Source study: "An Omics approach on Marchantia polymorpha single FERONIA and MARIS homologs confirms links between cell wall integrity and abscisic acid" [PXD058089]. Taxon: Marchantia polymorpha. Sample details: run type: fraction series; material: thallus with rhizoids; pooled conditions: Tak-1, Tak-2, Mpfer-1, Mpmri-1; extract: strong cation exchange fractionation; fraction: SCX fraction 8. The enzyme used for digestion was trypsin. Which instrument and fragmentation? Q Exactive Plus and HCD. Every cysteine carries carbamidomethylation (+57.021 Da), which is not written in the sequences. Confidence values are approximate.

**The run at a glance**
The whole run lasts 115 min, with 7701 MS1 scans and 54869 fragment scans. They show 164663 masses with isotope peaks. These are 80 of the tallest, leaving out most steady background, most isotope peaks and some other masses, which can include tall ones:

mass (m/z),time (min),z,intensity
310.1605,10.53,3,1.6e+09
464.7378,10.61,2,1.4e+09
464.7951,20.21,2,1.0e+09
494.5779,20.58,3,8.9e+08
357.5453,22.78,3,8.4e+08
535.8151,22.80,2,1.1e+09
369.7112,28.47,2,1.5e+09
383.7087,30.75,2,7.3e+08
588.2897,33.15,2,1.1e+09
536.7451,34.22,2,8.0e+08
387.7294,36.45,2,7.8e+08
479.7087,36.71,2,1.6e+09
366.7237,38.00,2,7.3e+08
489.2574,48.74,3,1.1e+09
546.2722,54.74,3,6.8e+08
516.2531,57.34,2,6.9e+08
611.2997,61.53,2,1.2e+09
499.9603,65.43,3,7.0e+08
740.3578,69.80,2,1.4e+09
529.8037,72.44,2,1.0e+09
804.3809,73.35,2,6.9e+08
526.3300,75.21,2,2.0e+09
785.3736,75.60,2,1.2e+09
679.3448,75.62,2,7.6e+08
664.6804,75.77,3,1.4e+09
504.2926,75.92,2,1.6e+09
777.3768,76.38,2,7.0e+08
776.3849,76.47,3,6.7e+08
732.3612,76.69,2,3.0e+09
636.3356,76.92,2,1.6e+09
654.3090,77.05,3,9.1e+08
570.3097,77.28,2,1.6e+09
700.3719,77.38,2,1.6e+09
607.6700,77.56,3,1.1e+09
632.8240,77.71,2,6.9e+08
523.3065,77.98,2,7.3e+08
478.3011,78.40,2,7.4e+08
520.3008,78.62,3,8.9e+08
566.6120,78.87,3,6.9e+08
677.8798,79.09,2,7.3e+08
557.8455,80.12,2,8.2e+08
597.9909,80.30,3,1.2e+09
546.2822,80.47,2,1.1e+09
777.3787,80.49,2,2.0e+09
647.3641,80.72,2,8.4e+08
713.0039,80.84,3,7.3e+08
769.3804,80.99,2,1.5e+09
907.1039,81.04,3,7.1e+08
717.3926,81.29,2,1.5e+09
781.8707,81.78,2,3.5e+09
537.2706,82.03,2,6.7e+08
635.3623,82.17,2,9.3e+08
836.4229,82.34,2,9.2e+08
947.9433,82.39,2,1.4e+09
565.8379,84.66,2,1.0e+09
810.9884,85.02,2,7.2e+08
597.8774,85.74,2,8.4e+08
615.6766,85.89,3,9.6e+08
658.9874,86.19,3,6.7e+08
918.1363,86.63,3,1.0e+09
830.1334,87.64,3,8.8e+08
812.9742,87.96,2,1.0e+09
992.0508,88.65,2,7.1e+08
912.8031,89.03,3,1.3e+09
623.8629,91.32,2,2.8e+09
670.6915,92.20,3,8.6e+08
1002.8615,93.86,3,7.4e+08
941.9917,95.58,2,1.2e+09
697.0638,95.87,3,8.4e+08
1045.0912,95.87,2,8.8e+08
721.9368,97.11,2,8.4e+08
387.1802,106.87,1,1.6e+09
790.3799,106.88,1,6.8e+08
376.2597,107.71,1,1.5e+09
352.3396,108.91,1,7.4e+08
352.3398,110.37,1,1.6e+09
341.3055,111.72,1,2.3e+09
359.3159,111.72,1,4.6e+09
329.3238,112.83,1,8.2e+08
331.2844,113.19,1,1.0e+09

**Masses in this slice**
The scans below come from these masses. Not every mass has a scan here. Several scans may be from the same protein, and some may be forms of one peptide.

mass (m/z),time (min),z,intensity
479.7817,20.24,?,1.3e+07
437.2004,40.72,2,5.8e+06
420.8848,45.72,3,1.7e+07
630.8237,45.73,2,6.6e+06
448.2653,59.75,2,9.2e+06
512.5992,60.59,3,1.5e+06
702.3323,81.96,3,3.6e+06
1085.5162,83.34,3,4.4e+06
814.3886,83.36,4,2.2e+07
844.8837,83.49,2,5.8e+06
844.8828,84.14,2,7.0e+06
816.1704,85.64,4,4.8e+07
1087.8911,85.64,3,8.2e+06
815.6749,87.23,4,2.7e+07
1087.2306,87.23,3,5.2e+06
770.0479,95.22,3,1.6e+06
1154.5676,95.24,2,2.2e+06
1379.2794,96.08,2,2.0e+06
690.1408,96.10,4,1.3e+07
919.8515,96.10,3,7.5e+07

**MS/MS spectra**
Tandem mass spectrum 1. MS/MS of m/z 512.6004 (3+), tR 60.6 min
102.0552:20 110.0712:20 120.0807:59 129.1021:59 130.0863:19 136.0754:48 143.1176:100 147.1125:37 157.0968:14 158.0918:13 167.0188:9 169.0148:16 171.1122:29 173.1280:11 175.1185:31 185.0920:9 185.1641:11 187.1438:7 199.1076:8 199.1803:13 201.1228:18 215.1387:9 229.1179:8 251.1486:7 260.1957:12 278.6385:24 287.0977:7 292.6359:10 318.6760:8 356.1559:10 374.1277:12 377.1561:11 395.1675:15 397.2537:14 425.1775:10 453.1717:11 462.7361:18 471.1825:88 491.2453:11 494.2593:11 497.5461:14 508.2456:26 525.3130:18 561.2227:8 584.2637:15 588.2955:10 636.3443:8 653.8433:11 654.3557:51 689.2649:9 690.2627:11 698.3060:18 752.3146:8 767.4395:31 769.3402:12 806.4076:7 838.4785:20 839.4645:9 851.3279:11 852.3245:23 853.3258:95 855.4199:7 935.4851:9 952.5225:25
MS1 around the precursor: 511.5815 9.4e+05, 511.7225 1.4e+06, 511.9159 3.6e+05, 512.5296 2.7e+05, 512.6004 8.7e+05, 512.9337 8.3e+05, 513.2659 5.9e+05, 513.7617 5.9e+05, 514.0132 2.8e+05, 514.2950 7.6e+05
Marked peaks: 147.1125 = y1 +K, 260.1957 = y2 +I, 397.2537 = y3 +H, 525.3130 = y4 +Q, 654.3557 = y5 +E, 767.4395 = y6 +L, 838.4785 = y7 +A, 952.5225 = y8 +N, 185.0920 = b2 +PS, 356.1559 = b4 +GN, 471.1825 = b5 +D, 584.2637 = b6 +I, 698.3060 = b7 +N, 769.3402 = b8 +A, 129.1021 = y1-H2O, 130.0863 = y1-NH3, 636.3443 = y5-H2O, 318.6760 = y5-H2O(2+), 935.4851 = y8-NH3, 453.1717 = b5-H2O, 752.3146 = b8-NH3, 157.0968 = a2, 287.0977 = internal GND, 374.1277 = internal SGND, 377.1561 = internal EQH-H2O, 395.1675 = internal EQH, 102.0552 = immonium E, 110.0712 = immonium H
Hits: {"PSGNDINALEQHIK": "confident"}
Source protein: UDP-arabinopyranose mutase (AXG93_3217s1280, A0A176VXV8)

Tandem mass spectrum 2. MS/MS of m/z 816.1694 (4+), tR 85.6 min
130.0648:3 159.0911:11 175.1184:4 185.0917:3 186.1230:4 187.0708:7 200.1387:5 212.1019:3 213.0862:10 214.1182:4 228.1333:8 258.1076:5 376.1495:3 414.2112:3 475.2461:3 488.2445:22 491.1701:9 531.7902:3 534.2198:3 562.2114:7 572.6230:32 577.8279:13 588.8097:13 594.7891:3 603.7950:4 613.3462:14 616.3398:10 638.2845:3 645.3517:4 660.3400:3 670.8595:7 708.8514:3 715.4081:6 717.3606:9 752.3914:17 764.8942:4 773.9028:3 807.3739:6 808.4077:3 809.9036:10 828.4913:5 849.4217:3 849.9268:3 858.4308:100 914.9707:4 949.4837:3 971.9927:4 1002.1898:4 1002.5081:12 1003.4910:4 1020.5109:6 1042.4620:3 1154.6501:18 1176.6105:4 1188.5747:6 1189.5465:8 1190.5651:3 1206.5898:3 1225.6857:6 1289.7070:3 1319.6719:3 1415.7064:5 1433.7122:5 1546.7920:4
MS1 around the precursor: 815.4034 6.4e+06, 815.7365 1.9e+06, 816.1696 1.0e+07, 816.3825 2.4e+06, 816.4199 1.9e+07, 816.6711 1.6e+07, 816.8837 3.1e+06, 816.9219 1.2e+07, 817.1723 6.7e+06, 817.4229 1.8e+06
Marked peaks: 175.1184 = y1 +R, 488.2445 = y4 +PSE, 616.3398 = y5 +K, 715.4081 = y6 +V, 828.4913 = y7 +L, 1154.6501 = y10 +PTQ, 577.8279 = y10(2+), 1225.6857 = y11 +A, 613.3462 = y11(2+), 670.8595 = y12(2+) +D, 752.3914 = y13(2+) +Y, 809.9036 = y14(2+) +D, 858.4308 = y15(2+) +P, 572.6230 = y15(3+), 914.9707 = y16(2+) +I, 971.9927 = y17(2+) +N, 1002.1898 = y27(3+), 187.0708 = b2 +EG, 258.1076 = b3 +A, 1020.5109 = b11, 1206.5898 = b12 +W, 603.7950 = b12(2+), 1319.6719 = b13 +L, 660.3400 = b13(2+), 1433.7122 = b14 +N, 717.3606 = b14(2+), 1546.7920 = b15 +I, 773.9028 = b15(2+), 849.4217 = y15-H2O(2+), 1188.5747 = b12-H2O, 594.7891 = b12-H2O(2+), 1415.7064 = b14-H2O, 708.8514 = b14-NH3(2+), 764.8942 = b15-H2O(2+), 185.0917 = internal PS, 200.1387 = internal LN-CO, 213.0862 = internal PD, 228.1333 = internal LN, 376.1495 = internal PDY, 414.2112 = internal WLN, 562.2114 = internal PDYDA, 159.0911 = immonium W, 849.9268 = y15-H2O(2+) 13C
Hits: {"EGAPTAVSHGLWLNIPDYDAPTQLVKPSER": "confident"}
Source protein: UDP-arabinopyranose mutase (AXG93_3217s1280, A0A176VXV8)

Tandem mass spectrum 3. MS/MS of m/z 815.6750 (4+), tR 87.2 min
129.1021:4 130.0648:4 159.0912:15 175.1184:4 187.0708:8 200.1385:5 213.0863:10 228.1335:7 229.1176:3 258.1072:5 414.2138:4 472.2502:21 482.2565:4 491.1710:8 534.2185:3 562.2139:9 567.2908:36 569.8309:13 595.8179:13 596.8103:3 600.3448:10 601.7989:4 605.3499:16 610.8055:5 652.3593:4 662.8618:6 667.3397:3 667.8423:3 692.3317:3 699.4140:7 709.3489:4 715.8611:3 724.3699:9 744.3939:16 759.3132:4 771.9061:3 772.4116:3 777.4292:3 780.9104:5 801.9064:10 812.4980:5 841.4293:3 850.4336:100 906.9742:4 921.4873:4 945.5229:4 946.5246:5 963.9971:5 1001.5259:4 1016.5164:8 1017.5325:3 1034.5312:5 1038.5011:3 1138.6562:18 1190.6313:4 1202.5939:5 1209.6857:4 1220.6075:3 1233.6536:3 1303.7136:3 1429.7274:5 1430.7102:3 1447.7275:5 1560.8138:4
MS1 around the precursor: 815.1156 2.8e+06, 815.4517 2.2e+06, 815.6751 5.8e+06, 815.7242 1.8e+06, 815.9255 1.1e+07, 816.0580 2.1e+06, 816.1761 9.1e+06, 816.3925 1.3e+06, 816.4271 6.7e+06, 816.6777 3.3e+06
Marked peaks: 175.1184 = y1 +R, 472.2502 = y4 +PAE, 600.3448 = y5 +K, 699.4140 = y6 +V, 812.4980 = y7 +L, 1138.6562 = y10 +PTQ, 569.8309 = y10(2+), 1209.6857 = y11 +A, 605.3499 = y11(2+), 662.8618 = y12(2+) +D, 744.3939 = y13(2+) +Y, 801.9064 = y14(2+) +D, 850.4336 = y15(2+) +P, 567.2908 = y15(3+), 906.9742 = y16(2+) +I, 963.9971 = y17(2+) +N, 1001.5259 = y27(3+), 187.0708 = b2 +EG, 258.1072 = b3 +A, 1034.5312 = b11, 1220.6075 = b12 +W, 610.8055 = b12(2+), 1447.7275 = b14 +LN, 724.3699 = b14(2+), 1560.8138 = b15 +I, 780.9104 = b15(2+), 841.4293 = y15-H2O(2+), 709.3489 = b8-H2O, 1016.5164 = b11-H2O, 1202.5939 = b12-H2O, 601.7989 = b12-H2O(2+), 1429.7274 = b14-H2O, 1430.7102 = b14-NH3, 715.8611 = b14-NH3(2+), 771.9061 = b15-H2O(2+), 200.1385 = internal LN-CO, 213.0863 = internal PD, 228.1335 = internal LN, 414.2138 = internal WLN, 562.2139 = internal PDYDA, 159.0912 = immonium W, 772.4116 = b15-H2O(2+) 13C
Hits: {"EGAPTAISHGLWLNIPDYDAPTQLVKPAER": "confident"}
Source protein: a variant or close relative of UDP-arabinopyranose mutase (AXG93_3217s1280, A0A176VXV8)

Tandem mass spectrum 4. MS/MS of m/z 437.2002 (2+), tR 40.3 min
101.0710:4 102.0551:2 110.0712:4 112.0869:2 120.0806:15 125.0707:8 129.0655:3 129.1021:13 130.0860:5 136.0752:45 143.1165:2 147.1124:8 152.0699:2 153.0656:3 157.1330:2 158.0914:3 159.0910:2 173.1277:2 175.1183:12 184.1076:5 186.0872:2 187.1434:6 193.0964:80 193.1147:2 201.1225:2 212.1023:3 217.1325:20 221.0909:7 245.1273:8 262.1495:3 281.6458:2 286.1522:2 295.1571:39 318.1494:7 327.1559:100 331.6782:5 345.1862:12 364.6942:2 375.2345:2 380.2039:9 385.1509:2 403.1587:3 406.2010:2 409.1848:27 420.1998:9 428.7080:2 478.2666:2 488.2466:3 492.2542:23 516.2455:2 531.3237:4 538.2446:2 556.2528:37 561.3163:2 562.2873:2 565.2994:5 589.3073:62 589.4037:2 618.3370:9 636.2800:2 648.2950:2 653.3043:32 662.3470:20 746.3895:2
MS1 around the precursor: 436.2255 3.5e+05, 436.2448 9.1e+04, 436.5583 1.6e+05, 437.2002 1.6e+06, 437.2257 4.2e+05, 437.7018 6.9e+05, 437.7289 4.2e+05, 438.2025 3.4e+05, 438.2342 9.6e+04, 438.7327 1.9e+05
Marked peaks: 175.1183 = y1 +R, 409.1848 = y3 +SM[Oxidation], 556.2528 = y4 +F, 653.3043 = y5 +P, 327.1559 = y5(2+), 221.0909 = b2 +GY, 158.0914 = y1-NH3, 345.1862 = y3-CH4SO, 492.2542 = y4-CH4SO, 538.2446 = y4-H2O, 589.3073 = y5-CH4SO, 636.2800 = y5-NH3, 295.1571 = y5-CH4SO(2+), 193.0964 = a2, 217.1325 = internal PF-CO, 245.1273 = internal PF, 112.0869 = immonium R-NH3, 120.0806 = immonium F, 136.0752 = immonium Y
Hits: {"GYPFSM[Oxidation]R": "confident"}
Source protein: UDP-arabinopyranose mutase (AXG93_3217s1280, A0A176VXV8)

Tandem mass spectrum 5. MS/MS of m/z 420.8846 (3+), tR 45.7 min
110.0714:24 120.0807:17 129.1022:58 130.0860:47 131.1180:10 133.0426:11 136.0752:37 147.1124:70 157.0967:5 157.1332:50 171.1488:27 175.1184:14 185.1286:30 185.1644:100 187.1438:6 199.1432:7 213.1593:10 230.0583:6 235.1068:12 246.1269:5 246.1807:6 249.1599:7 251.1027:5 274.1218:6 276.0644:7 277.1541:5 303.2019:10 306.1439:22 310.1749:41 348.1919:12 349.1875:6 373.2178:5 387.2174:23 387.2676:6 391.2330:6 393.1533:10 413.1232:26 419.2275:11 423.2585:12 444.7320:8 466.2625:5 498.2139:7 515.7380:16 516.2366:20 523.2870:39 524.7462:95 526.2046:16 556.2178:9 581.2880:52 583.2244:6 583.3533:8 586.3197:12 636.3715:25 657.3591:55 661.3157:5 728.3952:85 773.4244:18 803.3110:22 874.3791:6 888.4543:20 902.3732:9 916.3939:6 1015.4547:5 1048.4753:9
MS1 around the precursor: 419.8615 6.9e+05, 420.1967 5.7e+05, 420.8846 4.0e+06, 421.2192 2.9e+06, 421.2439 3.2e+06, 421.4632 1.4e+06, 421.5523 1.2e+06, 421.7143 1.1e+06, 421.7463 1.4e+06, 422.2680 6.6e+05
Marked peaks: 147.1124 = y1 +K, 246.1807 = y2 +V, 303.2019 = y3 +G, 466.2625 = y4 +Y, 523.2870 = y5 +G, 636.3715 = y6 +L, 773.4244 = y7 +H, 387.2174 = y7(2+), 888.4543 = y8 +D, 444.7320 = y8(2+), 1048.4753 = y9 +C, 524.7462 = y9(2+), 581.2880 = y10(2+) +I, 213.1593 = b2 +VI, 1015.4547 = b9, 129.1022 = y1-H2O, 130.0860 = y1-NH3, 310.1749 = y6-NH3(2+), 515.7380 = y9-H2O(2+), 516.2366 = y9-NH3(2+), 185.1644 = a2, 157.0967 = internal GV, 246.1269 = internal IC-CO, 274.1218 = internal IC, 276.0644 = internal CD, 413.1232 = internal CDH, 526.2046 = internal ICDH, 110.0714 = immonium H, 133.0426 = immonium C(cam), 136.0752 = immonium Y
Hits: {"VICDHLGYGVK": "confident"}
Source protein: a variant or close relative of UDP-arabinopyranose mutase (AXG93_3217s1280, A0A176VXV8)

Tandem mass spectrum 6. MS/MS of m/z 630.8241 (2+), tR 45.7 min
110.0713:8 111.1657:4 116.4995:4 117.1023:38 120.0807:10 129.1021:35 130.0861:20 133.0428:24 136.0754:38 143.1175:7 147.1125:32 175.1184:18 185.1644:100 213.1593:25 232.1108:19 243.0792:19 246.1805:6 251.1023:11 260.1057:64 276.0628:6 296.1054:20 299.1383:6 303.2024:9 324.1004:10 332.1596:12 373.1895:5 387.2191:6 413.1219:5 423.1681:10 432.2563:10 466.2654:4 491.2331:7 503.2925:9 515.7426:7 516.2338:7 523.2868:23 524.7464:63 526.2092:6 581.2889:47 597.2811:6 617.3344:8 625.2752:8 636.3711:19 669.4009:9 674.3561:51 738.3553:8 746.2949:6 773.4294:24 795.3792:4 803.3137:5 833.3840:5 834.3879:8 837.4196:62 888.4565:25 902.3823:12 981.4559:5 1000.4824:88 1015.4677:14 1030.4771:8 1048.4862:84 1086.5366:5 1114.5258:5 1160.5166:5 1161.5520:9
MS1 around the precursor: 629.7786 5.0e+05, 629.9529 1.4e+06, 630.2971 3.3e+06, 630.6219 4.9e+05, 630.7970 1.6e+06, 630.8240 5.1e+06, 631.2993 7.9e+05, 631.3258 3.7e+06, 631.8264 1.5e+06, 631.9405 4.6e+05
The same neutral mass as scan 5, at another charge and at about the same time. Recurring here: scan 5's y5, y6, y7, y7(2+), y8, y9, y9(2+) and y10(2+).
Marked peaks: 147.1125 = y1 +K, 246.1805 = y2 +V, 303.2024 = y3 +G, 466.2654 = y4 +Y, 523.2868 = y5 +G, 636.3711 = y6 +L, 773.4294 = y7 +H, 387.2191 = y7(2+), 888.4565 = y8 +D, 1048.4862 = y9 +C, 524.7464 = y9(2+), 581.2889 = y10(2+) +I, 213.1593 = b2 +VI, 373.1895 = b3 +C, 625.2752 = b5 +DH, 738.3553 = b6 +L, 795.3792 = b7 +G, 1015.4677 = b9 +YG, 1114.5258 = b10 +V, 129.1021 = y1-H2O, 130.0861 = y1-NH3, 1030.4771 = y9-H2O, 515.7426 = y9-H2O(2+), 516.2338 = y9-NH3(2+), 185.1644 = a2, 597.2811 = a5, 1086.5366 = a10, 276.0628 = internal CD, 413.1219 = internal CDH, 526.2092 = internal ICDH, 110.0713 = immonium H, 133.0428 = immonium C(cam), 136.0754 = immonium Y
Hits: {"VICDHLGYGVK": "confident"}
Source protein: a variant or close relative of UDP-arabinopyranose mutase (AXG93_3217s1280, A0A176VXV8)
Likely interfering peptide: VCYYGNAGSIR [z=2] - 175.1184 = y1, 260.1057 = b2, 423.1681 = b3, 432.2563 = y4, 503.2925 = y5, 617.3344 = y6, 674.3561 = y7, 837.4196 = y8, 1000.4824 = y9, 1160.5166 = y10

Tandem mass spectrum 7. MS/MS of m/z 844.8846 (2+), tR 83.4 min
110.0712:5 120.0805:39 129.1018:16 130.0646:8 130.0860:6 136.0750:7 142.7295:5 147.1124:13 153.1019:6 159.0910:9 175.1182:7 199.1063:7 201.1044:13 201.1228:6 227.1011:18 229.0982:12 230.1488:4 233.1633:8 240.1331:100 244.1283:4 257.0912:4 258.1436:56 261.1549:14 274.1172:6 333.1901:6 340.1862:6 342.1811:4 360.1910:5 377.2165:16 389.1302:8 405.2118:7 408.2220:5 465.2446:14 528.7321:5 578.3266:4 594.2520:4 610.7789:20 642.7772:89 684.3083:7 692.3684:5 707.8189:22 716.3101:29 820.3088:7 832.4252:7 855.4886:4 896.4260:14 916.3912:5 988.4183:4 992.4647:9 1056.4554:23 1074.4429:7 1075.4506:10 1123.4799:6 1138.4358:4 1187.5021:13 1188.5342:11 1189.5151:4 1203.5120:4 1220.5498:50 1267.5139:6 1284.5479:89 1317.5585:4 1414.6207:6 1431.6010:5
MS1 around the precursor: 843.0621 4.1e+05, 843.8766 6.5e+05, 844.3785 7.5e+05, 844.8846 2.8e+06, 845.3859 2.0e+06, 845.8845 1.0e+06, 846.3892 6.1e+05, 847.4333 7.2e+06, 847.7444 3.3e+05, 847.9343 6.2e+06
Marked peaks: 147.1124 = y1 +K, 261.1549 = y2 +N, 408.2220 = y3 +F, 465.2446 = y4 +G, 578.3266 = y5 +L, 692.3684 = y6 +N, 896.4260 = y8 +GM[Oxidation], 1056.4554 = y9 +C, 528.7321 = y9(2+), 1187.5021 = y10 +M, 594.2520 = y10(2+), 1284.5479 = y11 +P, 642.7772 = y11(2+), 716.3101 = y12(2+) +F, 258.1436 = b3 +GSL, 405.2118 = b4 +F, 129.1018 = y1-H2O, 130.0860 = y1-NH3, 244.1283 = y2-NH3, 832.4252 = y8-CH4SO, 1220.5498 = y11-CH4SO, 1267.5139 = y11-NH3, 610.7789 = y11-CH4SO(2+), 684.3083 = y12-CH4SO(2+), 240.1331 = b3-H2O, 230.1488 = a3, 377.2165 = a4, 201.1044 = internal PM-CO, 201.1228 = internal SL, 229.0982 = internal PM, 389.1302 = internal PMC, 120.0805 = immonium F
Hits: {"GSLFPMCGM[Oxidation]NLGFNK": "confident"}
Source protein: UDP-arabinopyranose mutase (AXG93_3217s1280, A0A176VXV8)

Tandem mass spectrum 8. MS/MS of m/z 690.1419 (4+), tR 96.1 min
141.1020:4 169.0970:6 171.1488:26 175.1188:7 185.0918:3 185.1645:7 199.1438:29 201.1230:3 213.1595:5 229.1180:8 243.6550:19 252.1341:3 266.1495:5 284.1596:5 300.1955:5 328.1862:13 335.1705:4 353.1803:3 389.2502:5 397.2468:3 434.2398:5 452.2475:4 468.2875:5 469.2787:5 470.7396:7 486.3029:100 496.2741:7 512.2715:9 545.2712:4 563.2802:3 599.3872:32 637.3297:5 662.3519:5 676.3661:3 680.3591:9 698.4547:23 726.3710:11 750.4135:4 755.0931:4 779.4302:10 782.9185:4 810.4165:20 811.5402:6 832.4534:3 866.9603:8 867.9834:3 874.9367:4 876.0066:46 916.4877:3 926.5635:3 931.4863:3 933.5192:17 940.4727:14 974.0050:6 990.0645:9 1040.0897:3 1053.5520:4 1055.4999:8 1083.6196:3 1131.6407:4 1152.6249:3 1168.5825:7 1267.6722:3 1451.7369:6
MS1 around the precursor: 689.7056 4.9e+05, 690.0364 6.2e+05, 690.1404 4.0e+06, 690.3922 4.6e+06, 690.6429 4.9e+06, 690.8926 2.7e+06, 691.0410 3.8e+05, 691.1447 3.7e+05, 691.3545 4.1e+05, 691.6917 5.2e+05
Marked peaks: 175.1188 = y1 +R, 389.2502 = y3 +TI, 486.3029 = y4 +P, 243.6550 = y4(2+), 599.3872 = y5 +I, 300.1955 = y5(2+), 698.4547 = y6 +V, 811.5402 = y7 +I, 926.5635 = y8 +D, 876.0066 = y15(2+), 933.5192 = y16(2+) +D, 990.0645 = y17(2+) +I, 1131.6407 = y20(2+) +PSV, 199.1438 = b2 +VV, 328.1862 = b3 +E, 496.2741 = b5 +PA, 680.3591 = b7 +PS, 779.4302 = b8 +V, 916.4877 = b17(2+), 974.0050 = b18(2+) +D, 468.2875 = y4-H2O, 469.2787 = y4-NH3, 662.3519 = b7-H2O, 171.1488 = a2, 141.1020 = internal PA-CO, 169.0970 = internal PA, 185.0918 = internal PS, 185.1645 = internal VI-CO, 201.1230 = internal VE-CO, 213.1595 = internal VI, 229.1180 = internal VE, 266.1495 = internal PAP, 284.1596 = internal PSV, 353.1803 = internal PAPS, 397.2468 = internal PSVI, 452.2475 = internal PAPSV, 512.2715 = internal PSVID
Hits: {"VVEPAPSVIDPTLRDELDIVIPTIR": "confident"}
Source protein: a variant or close relative of UDP-arabinopyranose mutase (AXG93_3217s1280, A0A176VXV8)

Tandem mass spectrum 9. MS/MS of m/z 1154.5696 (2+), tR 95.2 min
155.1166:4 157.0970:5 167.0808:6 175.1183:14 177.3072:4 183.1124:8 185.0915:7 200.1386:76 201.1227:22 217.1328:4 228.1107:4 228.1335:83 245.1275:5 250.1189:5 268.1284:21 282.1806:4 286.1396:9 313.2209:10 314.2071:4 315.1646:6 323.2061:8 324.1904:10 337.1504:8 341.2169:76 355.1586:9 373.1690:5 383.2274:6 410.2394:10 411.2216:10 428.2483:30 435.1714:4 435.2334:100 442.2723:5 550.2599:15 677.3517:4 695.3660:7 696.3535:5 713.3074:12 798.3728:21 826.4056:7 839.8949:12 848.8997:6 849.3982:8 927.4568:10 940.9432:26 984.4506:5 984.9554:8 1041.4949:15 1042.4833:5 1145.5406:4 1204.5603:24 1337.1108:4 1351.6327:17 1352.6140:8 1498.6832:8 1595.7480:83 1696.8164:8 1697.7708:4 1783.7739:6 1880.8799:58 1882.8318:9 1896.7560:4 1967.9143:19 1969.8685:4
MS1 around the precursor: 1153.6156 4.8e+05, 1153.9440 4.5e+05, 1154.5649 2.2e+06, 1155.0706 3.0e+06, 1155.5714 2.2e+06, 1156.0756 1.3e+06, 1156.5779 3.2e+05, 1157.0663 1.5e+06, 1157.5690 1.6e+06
Marked peaks: 175.1183 = y1 +R, 435.2334 = y3 +PY, 550.2599 = y4 +D, 826.4056 = y6 +LY, 927.4568 = y7 +T, 1041.4949 = y8 +N, 1204.5603 = y9 +Y, 1351.6327 = y10 +F, 1498.6832 = y11 +F, 1595.7480 = y12 +P, 798.3728 = y12(2+), 848.8997 = y13(2+) +T, 1880.8799 = y15 +PS, 940.9432 = y15(2+), 1967.9143 = y16 +S, 984.4506 = y16(2+), 228.1335 = b2 +NL, 341.2169 = b3 +L, 428.2483 = b4 +S, 839.8949 = y13-H2O(2+), 323.2061 = b3-H2O, 324.1904 = b3-NH3, 410.2394 = b4-H2O, 411.2216 = b4-NH3, 695.3660 = b7-H2O, 696.3535 = b7-NH3, 200.1386 = a2, 313.2209 = a3, 157.0970 = internal SP-CO, 167.0808 = internal SP-H2O, 183.1124 = internal LS-H2O, 185.0915 = internal SP, 201.1227 = internal LS, 217.1328 = internal PF-CO, 245.1275 = internal PF, 268.1284 = internal PST-H2O, 286.1396 = internal PST, 314.2071 = internal LLS, 373.1690 = internal SPST, 849.3982 = y13(2+) 13C, 984.9554 = y16(2+) 13C
Hits: {"NLLSPSTPFFYNTLYDPYR": "confident"}
Source protein: UDP-arabinopyranose mutase (AXG93_3217s1280, A0A176VXV8)

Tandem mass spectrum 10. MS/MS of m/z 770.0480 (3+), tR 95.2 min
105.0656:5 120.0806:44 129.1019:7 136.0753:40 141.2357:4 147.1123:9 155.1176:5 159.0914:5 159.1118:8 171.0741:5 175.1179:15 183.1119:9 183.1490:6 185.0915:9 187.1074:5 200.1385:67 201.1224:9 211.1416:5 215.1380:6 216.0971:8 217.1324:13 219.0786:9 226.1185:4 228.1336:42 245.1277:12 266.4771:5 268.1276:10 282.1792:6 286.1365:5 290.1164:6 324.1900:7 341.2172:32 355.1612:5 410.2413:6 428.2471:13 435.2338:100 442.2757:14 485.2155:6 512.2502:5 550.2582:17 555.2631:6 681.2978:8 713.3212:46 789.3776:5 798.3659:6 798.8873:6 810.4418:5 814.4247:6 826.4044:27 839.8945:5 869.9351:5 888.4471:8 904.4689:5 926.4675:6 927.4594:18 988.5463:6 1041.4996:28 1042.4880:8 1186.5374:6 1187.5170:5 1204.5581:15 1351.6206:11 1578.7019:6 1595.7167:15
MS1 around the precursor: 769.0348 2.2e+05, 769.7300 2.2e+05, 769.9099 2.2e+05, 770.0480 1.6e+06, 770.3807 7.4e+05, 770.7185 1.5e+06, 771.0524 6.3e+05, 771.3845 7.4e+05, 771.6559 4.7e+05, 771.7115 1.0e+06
The same neutral mass as scan 9, at another charge and at about the same time. Shared peaks include scan 9's y3, y4, y6, y7, y8, y9, y10 and y12(2+).
Marked peaks: 175.1179 = y1 +R, 435.2338 = y3 +PY, 550.2582 = y4 +D, 713.3212 = y5 +Y, 826.4044 = y6 +L, 927.4594 = y7 +T, 1041.4996 = y8 +N, 1204.5581 = y9 +Y, 1351.6206 = y10 +F, 798.3659 = y12(2+) +PF, 228.1336 = b2 +NL, 341.2172 = b3 +L, 428.2471 = b4 +S, 810.4418 = b8, 512.2502 = y8-H2O(2+), 1186.5374 = y9-H2O, 1187.5170 = y9-NH3, 1578.7019 = y12-NH3, 789.3776 = y12-H2O(2+), 839.8945 = y13-H2O(2+), 324.1900 = b3-NH3, 410.2413 = b4-H2O, 200.1385 = a2, 183.1119 = internal LS-H2O, 185.0915 = internal SP, 201.1224 = internal LS, 215.1380 = internal TL, 216.0971 = internal NT, 217.1324 = internal PF-CO, 245.1277 = internal PF, 268.1276 = internal PST-H2O, 286.1365 = internal PST, 120.0806 = immonium F, 136.0753 = immonium Y
Hits: {"NLLSPSTPFFYNTLYDPYR": "confident"}
Source protein: UDP-arabinopyranose mutase (AXG93_3217s1280, A0A176VXV8)

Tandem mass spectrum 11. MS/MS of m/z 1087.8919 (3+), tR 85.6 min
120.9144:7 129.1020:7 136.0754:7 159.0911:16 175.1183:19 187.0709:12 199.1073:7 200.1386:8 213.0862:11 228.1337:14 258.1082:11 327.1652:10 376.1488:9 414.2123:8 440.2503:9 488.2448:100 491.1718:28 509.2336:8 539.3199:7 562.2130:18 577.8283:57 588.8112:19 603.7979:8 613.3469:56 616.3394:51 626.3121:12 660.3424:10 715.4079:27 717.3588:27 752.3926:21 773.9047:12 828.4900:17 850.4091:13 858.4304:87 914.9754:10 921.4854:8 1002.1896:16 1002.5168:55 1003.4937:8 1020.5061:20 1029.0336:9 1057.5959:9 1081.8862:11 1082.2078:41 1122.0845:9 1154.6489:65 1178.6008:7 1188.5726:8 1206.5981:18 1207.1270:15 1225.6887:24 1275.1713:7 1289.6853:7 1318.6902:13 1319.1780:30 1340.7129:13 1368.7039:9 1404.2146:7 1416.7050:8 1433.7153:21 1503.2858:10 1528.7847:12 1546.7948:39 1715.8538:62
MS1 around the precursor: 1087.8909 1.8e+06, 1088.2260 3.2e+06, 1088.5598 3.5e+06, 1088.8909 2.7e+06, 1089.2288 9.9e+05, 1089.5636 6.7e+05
Same neutral mass as scan 2, in a different charge state and at about the same time. The peaks in common include that scan's y10, y10(2+), y11, y11(2+), y13(2+), y15(2+), y16(2+) and y27(3+).
Marked peaks: 175.1183 = y1 +R, 488.2448 = y4 +PSE, 616.3394 = y5 +K, 715.4079 = y6 +V, 828.4900 = y7 +L, 1057.5959 = y9 +TQ, 1154.6489 = y10 +P, 577.8283 = y10(2+), 1225.6887 = y11 +A, 613.3469 = y11(2+), 1340.7129 = y12 +D, 752.3926 = y13(2+) +Y, 1715.8538 = y15 +PD, 858.4304 = y15(2+), 914.9754 = y16(2+) +I, 1002.1896 = y27(3+), 187.0709 = b2 +EG, 258.1082 = b3 +A, 626.3121 = b7, 850.4091 = b9 +SH, 1020.5061 = b11 +GL, 1206.5981 = b12 +W, 603.7979 = b12(2+), 660.3424 = b13(2+) +L, 1433.7153 = b14 +N, 717.3588 = b14(2+), 1546.7948 = b15 +I, 773.9047 = b15(2+), 509.2336 = b6-H2O, 1188.5726 = b12-H2O, 1528.7847 = b15-H2O, 1081.8862 = prec-H2O(3+), 1082.2078 = prec-NH3(3+), 199.1073 = internal PT, 200.1386 = internal LN-CO, 213.0862 = internal PD, 228.1337 = internal LN, 327.1652 = internal PTQ, 376.1488 = internal PDY, 414.2123 = internal WLN, 440.2503 = internal PTQL, 539.3199 = internal PTQLV, 562.2130 = internal PDYDA, 136.0754 = immonium Y, 159.0911 = immonium W, 1002.5168 = y27(3+) 13C
Hits: {"EGAPTAVSHGLWLNIPDYDAPTQLVKPSER": "confident"}
Source protein: UDP-arabinopyranose mutase (AXG93_3217s1280, A0A176VXV8)

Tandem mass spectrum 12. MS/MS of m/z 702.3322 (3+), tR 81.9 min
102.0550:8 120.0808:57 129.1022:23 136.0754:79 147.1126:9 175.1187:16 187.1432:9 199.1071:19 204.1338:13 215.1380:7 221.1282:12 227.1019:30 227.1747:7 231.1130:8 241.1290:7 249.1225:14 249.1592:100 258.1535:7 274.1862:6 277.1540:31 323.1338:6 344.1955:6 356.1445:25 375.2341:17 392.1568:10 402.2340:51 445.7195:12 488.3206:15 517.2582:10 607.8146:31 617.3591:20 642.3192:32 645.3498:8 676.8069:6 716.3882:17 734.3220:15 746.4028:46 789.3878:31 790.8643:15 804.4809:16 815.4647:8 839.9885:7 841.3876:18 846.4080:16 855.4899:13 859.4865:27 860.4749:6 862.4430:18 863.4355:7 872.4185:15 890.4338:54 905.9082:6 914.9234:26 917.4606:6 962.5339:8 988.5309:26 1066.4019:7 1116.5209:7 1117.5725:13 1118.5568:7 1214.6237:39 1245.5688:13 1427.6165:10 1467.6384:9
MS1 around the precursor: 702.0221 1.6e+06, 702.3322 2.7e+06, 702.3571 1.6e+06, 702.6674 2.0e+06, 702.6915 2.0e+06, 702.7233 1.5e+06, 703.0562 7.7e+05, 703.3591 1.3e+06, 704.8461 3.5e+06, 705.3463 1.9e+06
Marked peaks: 147.1126 = y1 +K, 204.1338 = y2 +G, 402.2340 = y4 +PT, 517.2582 = y5 +D, 645.3498 = y6 +K, 716.3882 = y7 +A, 815.4647 = y8 +V, 962.5339 = y9 +F, 676.8069 = y12(2+) +DDC, 1467.6384 = y13 +D, 734.3220 = y13(2+), 790.8643 = y14(2+) +I, 841.3876 = y15(2+) +T, 914.9234 = y16(2+) +F, 277.1540 = b2 +YI, 129.1022 = y1-H2O, 249.1592 = a2, 120.0808 = immonium F, 136.0754 = immonium Y
Hits: {"YIFTIDDDCFVAKDPTGK": "confident"}
Source protein: a variant or close relative of UDP-arabinopyranose mutase (AXG93_3217s1280, A0A176VXV8)
Likely interfering peptide: TRPSAEFTPEEIEELTVR [z=3] - 175.1187 = y1, 258.1535 = b2, 274.1862 = y2, 375.2341 = y3, 488.3206 = y4, 617.3591 = y5, 642.3192 = b6, 746.4028 = y6, 789.3878 = b7, 859.4865 = y7, 890.4338 = b8, 988.5309 = y8, 1117.5725 = y9, 1214.6237 = y10, 1245.5688 = b11

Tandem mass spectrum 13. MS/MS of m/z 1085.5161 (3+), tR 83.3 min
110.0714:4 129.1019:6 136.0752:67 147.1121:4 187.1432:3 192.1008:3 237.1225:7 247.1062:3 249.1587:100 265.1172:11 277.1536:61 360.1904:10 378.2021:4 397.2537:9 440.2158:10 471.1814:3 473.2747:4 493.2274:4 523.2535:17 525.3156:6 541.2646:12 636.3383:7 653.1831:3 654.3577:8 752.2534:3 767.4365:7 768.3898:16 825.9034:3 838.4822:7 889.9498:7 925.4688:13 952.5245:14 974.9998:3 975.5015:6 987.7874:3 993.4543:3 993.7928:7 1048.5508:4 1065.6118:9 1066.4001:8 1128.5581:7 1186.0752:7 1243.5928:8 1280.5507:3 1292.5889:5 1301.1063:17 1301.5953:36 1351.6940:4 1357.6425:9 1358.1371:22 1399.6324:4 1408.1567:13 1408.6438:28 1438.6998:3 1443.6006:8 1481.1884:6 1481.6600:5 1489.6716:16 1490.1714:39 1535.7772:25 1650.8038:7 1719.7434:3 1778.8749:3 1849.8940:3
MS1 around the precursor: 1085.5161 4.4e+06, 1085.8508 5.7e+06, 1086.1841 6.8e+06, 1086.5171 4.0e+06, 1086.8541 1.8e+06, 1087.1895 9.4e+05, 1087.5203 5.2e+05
Relative to scan 1, this peptide measures about 1718.75 Da heavier. The peaks in common include scan 1's y1, y3, y4, y6, y7 and y8.
Marked peaks: 147.1121 = y1 +K, 397.2537 = y3 +HI, 525.3156 = y4 +Q, 767.4365 = y6 +LE, 838.4822 = y7 +A, 952.5245 = y8 +N, 1065.6118 = y9 +I, 1351.6940 = y12 +GND, 1438.6998 = y13 +S, 1535.7772 = y14 +P, 768.3898 = y14(2+), 1650.8038 = y15 +D, 825.9034 = y15(2+), 1778.8749 = y16 +K, 889.9498 = y16(2+), 925.4688 = y17(2+) +A, 974.9998 = y18(2+) +V, 1048.5508 = y19(2+) +F, 1128.5581 = y20(2+) +C, 1186.0752 = y21(2+) +D, 1243.5928 = y22(2+) +D, 1357.6425 = y24(2+) +ID, 1408.1567 = y25(2+) +T, 1489.6716 = y26(2+) +Y, 277.1536 = b2 +YI, 440.2158 = b3 +Y, 541.2646 = b4 +T, 654.3577 = b5 +I, 1719.7434 = b14, 1301.1063 = b23(2+), 129.1019 = y1-H2O, 1399.6324 = y25-NH3(2+), 1481.1884 = y26-NH3(2+), 523.2535 = b4-H2O, 636.3383 = b5-H2O, 1292.5889 = b23-NH3(2+), 249.1587 = a2, 237.1225 = internal YT-CO, 247.1062 = internal YT-H2O, 265.1172 = internal YT, 360.1904 = internal IYT-H2O, 378.2021 = internal IYT, 471.1814 = internal PSGND, 493.2274 = internal YTID, 110.0714 = immonium H, 136.0752 = immonium Y, 975.5015 = y18(2+) 13C, 1358.1371 = y24(2+) 13C, 1490.1714 = y26(2+) 13C
Hits: {"YIYTIDDDCFVAKDPSGNDINALEQHIK": "confident"}
Source protein: UDP-arabinopyranose mutase (AXG93_3217s1280, A0A176VXV8)

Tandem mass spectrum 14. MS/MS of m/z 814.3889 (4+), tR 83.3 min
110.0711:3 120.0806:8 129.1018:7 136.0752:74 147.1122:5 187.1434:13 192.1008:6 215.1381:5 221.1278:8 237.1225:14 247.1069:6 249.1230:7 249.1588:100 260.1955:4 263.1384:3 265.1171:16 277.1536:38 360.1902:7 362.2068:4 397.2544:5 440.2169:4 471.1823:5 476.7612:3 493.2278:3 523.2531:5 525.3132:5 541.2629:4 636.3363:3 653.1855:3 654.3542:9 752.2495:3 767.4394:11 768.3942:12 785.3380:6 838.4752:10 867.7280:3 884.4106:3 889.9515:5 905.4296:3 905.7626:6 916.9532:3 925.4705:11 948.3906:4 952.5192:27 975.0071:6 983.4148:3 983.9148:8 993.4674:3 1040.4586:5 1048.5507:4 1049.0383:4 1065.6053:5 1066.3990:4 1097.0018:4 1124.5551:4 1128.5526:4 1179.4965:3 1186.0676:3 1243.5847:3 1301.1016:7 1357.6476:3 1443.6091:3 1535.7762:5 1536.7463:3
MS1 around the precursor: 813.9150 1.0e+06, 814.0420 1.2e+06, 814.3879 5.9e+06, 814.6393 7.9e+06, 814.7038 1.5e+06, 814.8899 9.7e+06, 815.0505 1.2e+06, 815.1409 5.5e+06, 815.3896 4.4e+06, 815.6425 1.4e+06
Same neutral mass as scan 13, at another charge and at about the same time. Shared peaks include scan 13's y16(2+), y17(2+), y18(2+), y19(2+), y20(2+), y21(2+), y22(2+) and y24(2+).
Marked peaks: 147.1122 = y1 +K, 260.1955 = y2 +I, 397.2544 = y3 +H, 525.3132 = y4 +Q, 767.4394 = y6 +LE, 838.4752 = y7 +A, 952.5192 = y8 +N, 476.7612 = y8(2+), 1065.6053 = y9 +I, 1535.7762 = y14, 768.3942 = y14(2+), 889.9515 = y16(2+) +KD, 925.4705 = y17(2+) +A, 975.0071 = y18(2+) +V, 1048.5507 = y19(2+) +F, 1128.5526 = y20(2+) +C, 1186.0676 = y21(2+) +D, 1243.5847 = y22(2+) +D, 867.7280 = y23(3+) +D, 1357.6476 = y24(2+) +I, 905.4296 = y24(3+), 993.4674 = y26(3+) +YT, 277.1536 = b2 +YI, 440.2169 = b3 +Y, 541.2629 = b4 +T, 654.3542 = b5 +I, 884.4106 = b7 +DD, 1301.1016 = b23(2+), 129.1018 = y1-H2O, 916.9532 = y17-NH3(2+), 523.2531 = b4-H2O, 636.3363 = b5-H2O, 249.1588 = a2, 187.1434 = internal TI-CO, 215.1381 = internal TI, 237.1225 = internal YT-CO, 247.1069 = internal YT-H2O, 265.1171 = internal YT, 471.1823 = internal PSGND, 493.2278 = internal YTID, 110.0711 = immonium H, 120.0806 = immonium F, 136.0752 = immonium Y, 905.7626 = y24(3+) 13C
Hits: {"YIYTIDDDCFVAKDPSGNDINALEQHIK": "confident"}
Source protein: UDP-arabinopyranose mutase (AXG93_3217s1280, A0A176VXV8)

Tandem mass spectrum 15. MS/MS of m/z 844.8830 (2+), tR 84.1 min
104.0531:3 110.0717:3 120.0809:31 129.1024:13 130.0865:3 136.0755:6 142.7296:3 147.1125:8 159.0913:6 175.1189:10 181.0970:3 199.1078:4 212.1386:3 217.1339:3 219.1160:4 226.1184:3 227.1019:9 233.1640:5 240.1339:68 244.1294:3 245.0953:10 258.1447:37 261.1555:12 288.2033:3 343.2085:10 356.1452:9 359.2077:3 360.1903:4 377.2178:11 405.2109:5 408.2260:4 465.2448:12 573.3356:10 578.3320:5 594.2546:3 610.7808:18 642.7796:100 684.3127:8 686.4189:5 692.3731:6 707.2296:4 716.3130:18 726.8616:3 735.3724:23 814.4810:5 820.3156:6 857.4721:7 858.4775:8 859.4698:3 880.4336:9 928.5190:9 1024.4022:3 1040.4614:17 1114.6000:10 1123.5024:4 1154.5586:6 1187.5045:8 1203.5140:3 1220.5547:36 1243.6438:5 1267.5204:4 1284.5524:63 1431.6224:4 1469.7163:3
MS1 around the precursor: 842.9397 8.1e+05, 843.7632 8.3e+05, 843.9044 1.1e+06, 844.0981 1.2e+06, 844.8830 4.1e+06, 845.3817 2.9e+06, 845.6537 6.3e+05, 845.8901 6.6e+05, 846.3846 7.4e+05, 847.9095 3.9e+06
Same precursor as scan 7. A modification may sit on another residue here, which would move the fragments between the two sites. The peaks in common include that scan's y4, y5, y6, y10, y10(2+), y11, y11(2+) and y12(2+).
Marked peaks: 147.1125 = y1 +K, 261.1555 = y2 +N, 408.2260 = y3 +F, 465.2448 = y4 +G, 578.3320 = y5 +L, 692.3731 = y6 +N, 880.4336 = y8 +GM, 1040.4614 = y9 +C, 1187.5045 = y10 +M[Oxidation], 594.2546 = y10(2+), 1284.5524 = y11 +P, 642.7796 = y11(2+), 1431.6224 = y12 +F, 716.3130 = y12(2+), 258.1447 = b3 +GSL, 405.2109 = b4 +F, 129.1024 = y1-H2O, 130.0865 = y1-NH3, 244.1294 = y2-NH3, 1123.5024 = y10-CH4SO, 1220.5547 = y11-CH4SO, 1267.5204 = y11-NH3, 610.7808 = y11-CH4SO(2+), 684.3127 = y12-CH4SO(2+), 240.1339 = b3-H2O, 377.2178 = a4, 245.0953 = internal PM[Oxidation], 707.2296 = internal PM[Oxidation]CGMN, 104.0531 = immonium M, 120.0809 = immonium F
Hits: {"GSLFPM[Oxidation]CGMNLGFNK": "confident"}
Source protein: UDP-arabinopyranose mutase (AXG93_3217s1280, A0A176VXV8)

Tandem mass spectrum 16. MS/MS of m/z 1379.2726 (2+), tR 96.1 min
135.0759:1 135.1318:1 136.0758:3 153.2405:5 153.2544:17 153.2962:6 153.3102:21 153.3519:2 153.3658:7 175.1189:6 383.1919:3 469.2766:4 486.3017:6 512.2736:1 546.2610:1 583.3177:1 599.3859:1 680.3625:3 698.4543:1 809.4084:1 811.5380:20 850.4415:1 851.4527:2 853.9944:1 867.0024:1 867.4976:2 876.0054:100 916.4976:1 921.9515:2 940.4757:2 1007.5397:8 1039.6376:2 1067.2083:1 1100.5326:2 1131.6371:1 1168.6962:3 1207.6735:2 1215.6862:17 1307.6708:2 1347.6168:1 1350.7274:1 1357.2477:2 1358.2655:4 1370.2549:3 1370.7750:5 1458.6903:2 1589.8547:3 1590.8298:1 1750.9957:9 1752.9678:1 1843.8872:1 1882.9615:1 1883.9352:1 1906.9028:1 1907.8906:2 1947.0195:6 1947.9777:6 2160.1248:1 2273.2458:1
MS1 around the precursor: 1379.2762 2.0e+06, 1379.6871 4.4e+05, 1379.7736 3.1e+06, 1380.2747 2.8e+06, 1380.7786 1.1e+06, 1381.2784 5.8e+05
The same neutral mass as scan 8, in a different charge state and at about the same time. Shared peaks include scan 8's b17(2+), y1, y4, y5, y6, y7, y15(2+) and y20(2+).
Marked peaks: 175.1189 = y1 +R, 486.3017 = y4 +PTI, 599.3859 = y5 +I, 698.4543 = y6 +V, 811.5380 = y7 +I, 1039.6376 = y9 +LD, 1168.6962 = y10 +E, 1750.9957 = y15, 876.0054 = y15(2+), 1131.6371 = y20(2+), 1215.6862 = y22(2+) +PA, 680.3625 = b7, 1007.5397 = b10 +VID, 1589.8547 = b15, 916.4976 = b17(2+) +EL, 1947.0195 = b18 +D, 469.2766 = y4-NH3, 867.0024 = y15-H2O(2+), 867.4976 = y15-NH3(2+), 1370.2549 = prec-H2O(2+), 1370.7750 = prec-NH3(2+), 512.2736 = internal PSVID, 583.3177 = internal PTLRD
Hits: {"VVEPAPSVIDPTLRDELDIVIPTIR": "confident"}
Source protein: a variant or close relative of UDP-arabinopyranose mutase (AXG93_3217s1280, A0A176VXV8)

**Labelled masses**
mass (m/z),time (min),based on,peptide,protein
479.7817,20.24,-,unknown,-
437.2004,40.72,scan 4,GYPFSM[Oxidation]R,UDP-arabinopyranose mutase (A0A176VXV8)
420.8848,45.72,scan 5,VICDHLGYGVK,a variant or close relative of UDP-arabinopyranose mutase (A0A176VXV8)
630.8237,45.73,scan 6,VICDHLGYGVK,a variant or close relative of UDP-arabinopyranose mutase (A0A176VXV8)
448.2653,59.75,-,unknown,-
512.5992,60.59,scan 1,PSGNDINALEQHIK,UDP-arabinopyranose mutase (A0A176VXV8)
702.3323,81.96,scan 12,YIFTIDDDCFVAKDPTGK,a variant or close relative of UDP-arabinopyranose mutase (A0A176VXV8)
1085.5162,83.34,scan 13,YIYTIDDDCFVAKDPSGNDINALEQHIK,UDP-arabinopyranose mutase (A0A176VXV8)
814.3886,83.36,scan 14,YIYTIDDDCFVAKDPSGNDINALEQHIK,UDP-arabinopyranose mutase (A0A176VXV8)
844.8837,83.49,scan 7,GSLFPMCGM[Oxidation]NLGFNK,UDP-arabinopyranose mutase (A0A176VXV8)
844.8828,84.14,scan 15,GSLFPM[Oxidation]CGMNLGFNK,UDP-arabinopyranose mutase (A0A176VXV8)
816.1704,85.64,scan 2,EGAPTAVSHGLWLNIPDYDAPTQLVKPSER,UDP-arabinopyranose mutase (A0A176VXV8)
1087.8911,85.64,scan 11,EGAPTAVSHGLWLNIPDYDAPTQLVKPSER,UDP-arabinopyranose mutase (A0A176VXV8)
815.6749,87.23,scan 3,EGAPTAISHGLWLNIPDYDAPTQLVKPAER,a variant or close relative of UDP-arabinopyranose mutase (A0A176VXV8)
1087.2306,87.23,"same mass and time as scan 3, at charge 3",EGAPTAISHGLWLNIPDYDAPTQLVKPAER,a variant or close relative of UDP-arabinopyranose mutase (A0A176VXV8)
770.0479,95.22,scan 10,NLLSPSTPFFYNTLYDPYR,UDP-arabinopyranose mutase (A0A176VXV8)
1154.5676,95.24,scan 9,NLLSPSTPFFYNTLYDPYR,UDP-arabinopyranose mutase (A0A176VXV8)
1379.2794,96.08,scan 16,VVEPAPSVIDPTLRDELDIVIPTIR,a variant or close relative of UDP-arabinopyranose mutase (A0A176VXV8)
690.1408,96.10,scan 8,VVEPAPSVIDPTLRDELDIVIPTIR,a variant or close relative of UDP-arabinopyranose mutase (A0A176VXV8)
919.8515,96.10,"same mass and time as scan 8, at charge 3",VVEPAPSVIDPTLRDELDIVIPTIR,a variant or close relative of UDP-arabinopyranose mutase (A0A176VXV8)

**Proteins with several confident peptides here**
- Scans 1, 2, 3, 4, 5, 6, 7, 8, 9, 10, 11, 12, 13, 14, 15 and 16: 10 peptides of UDP-arabinopyranose mutase (AXG93_3217s1280, A0A176VXV8) or of its close relatives.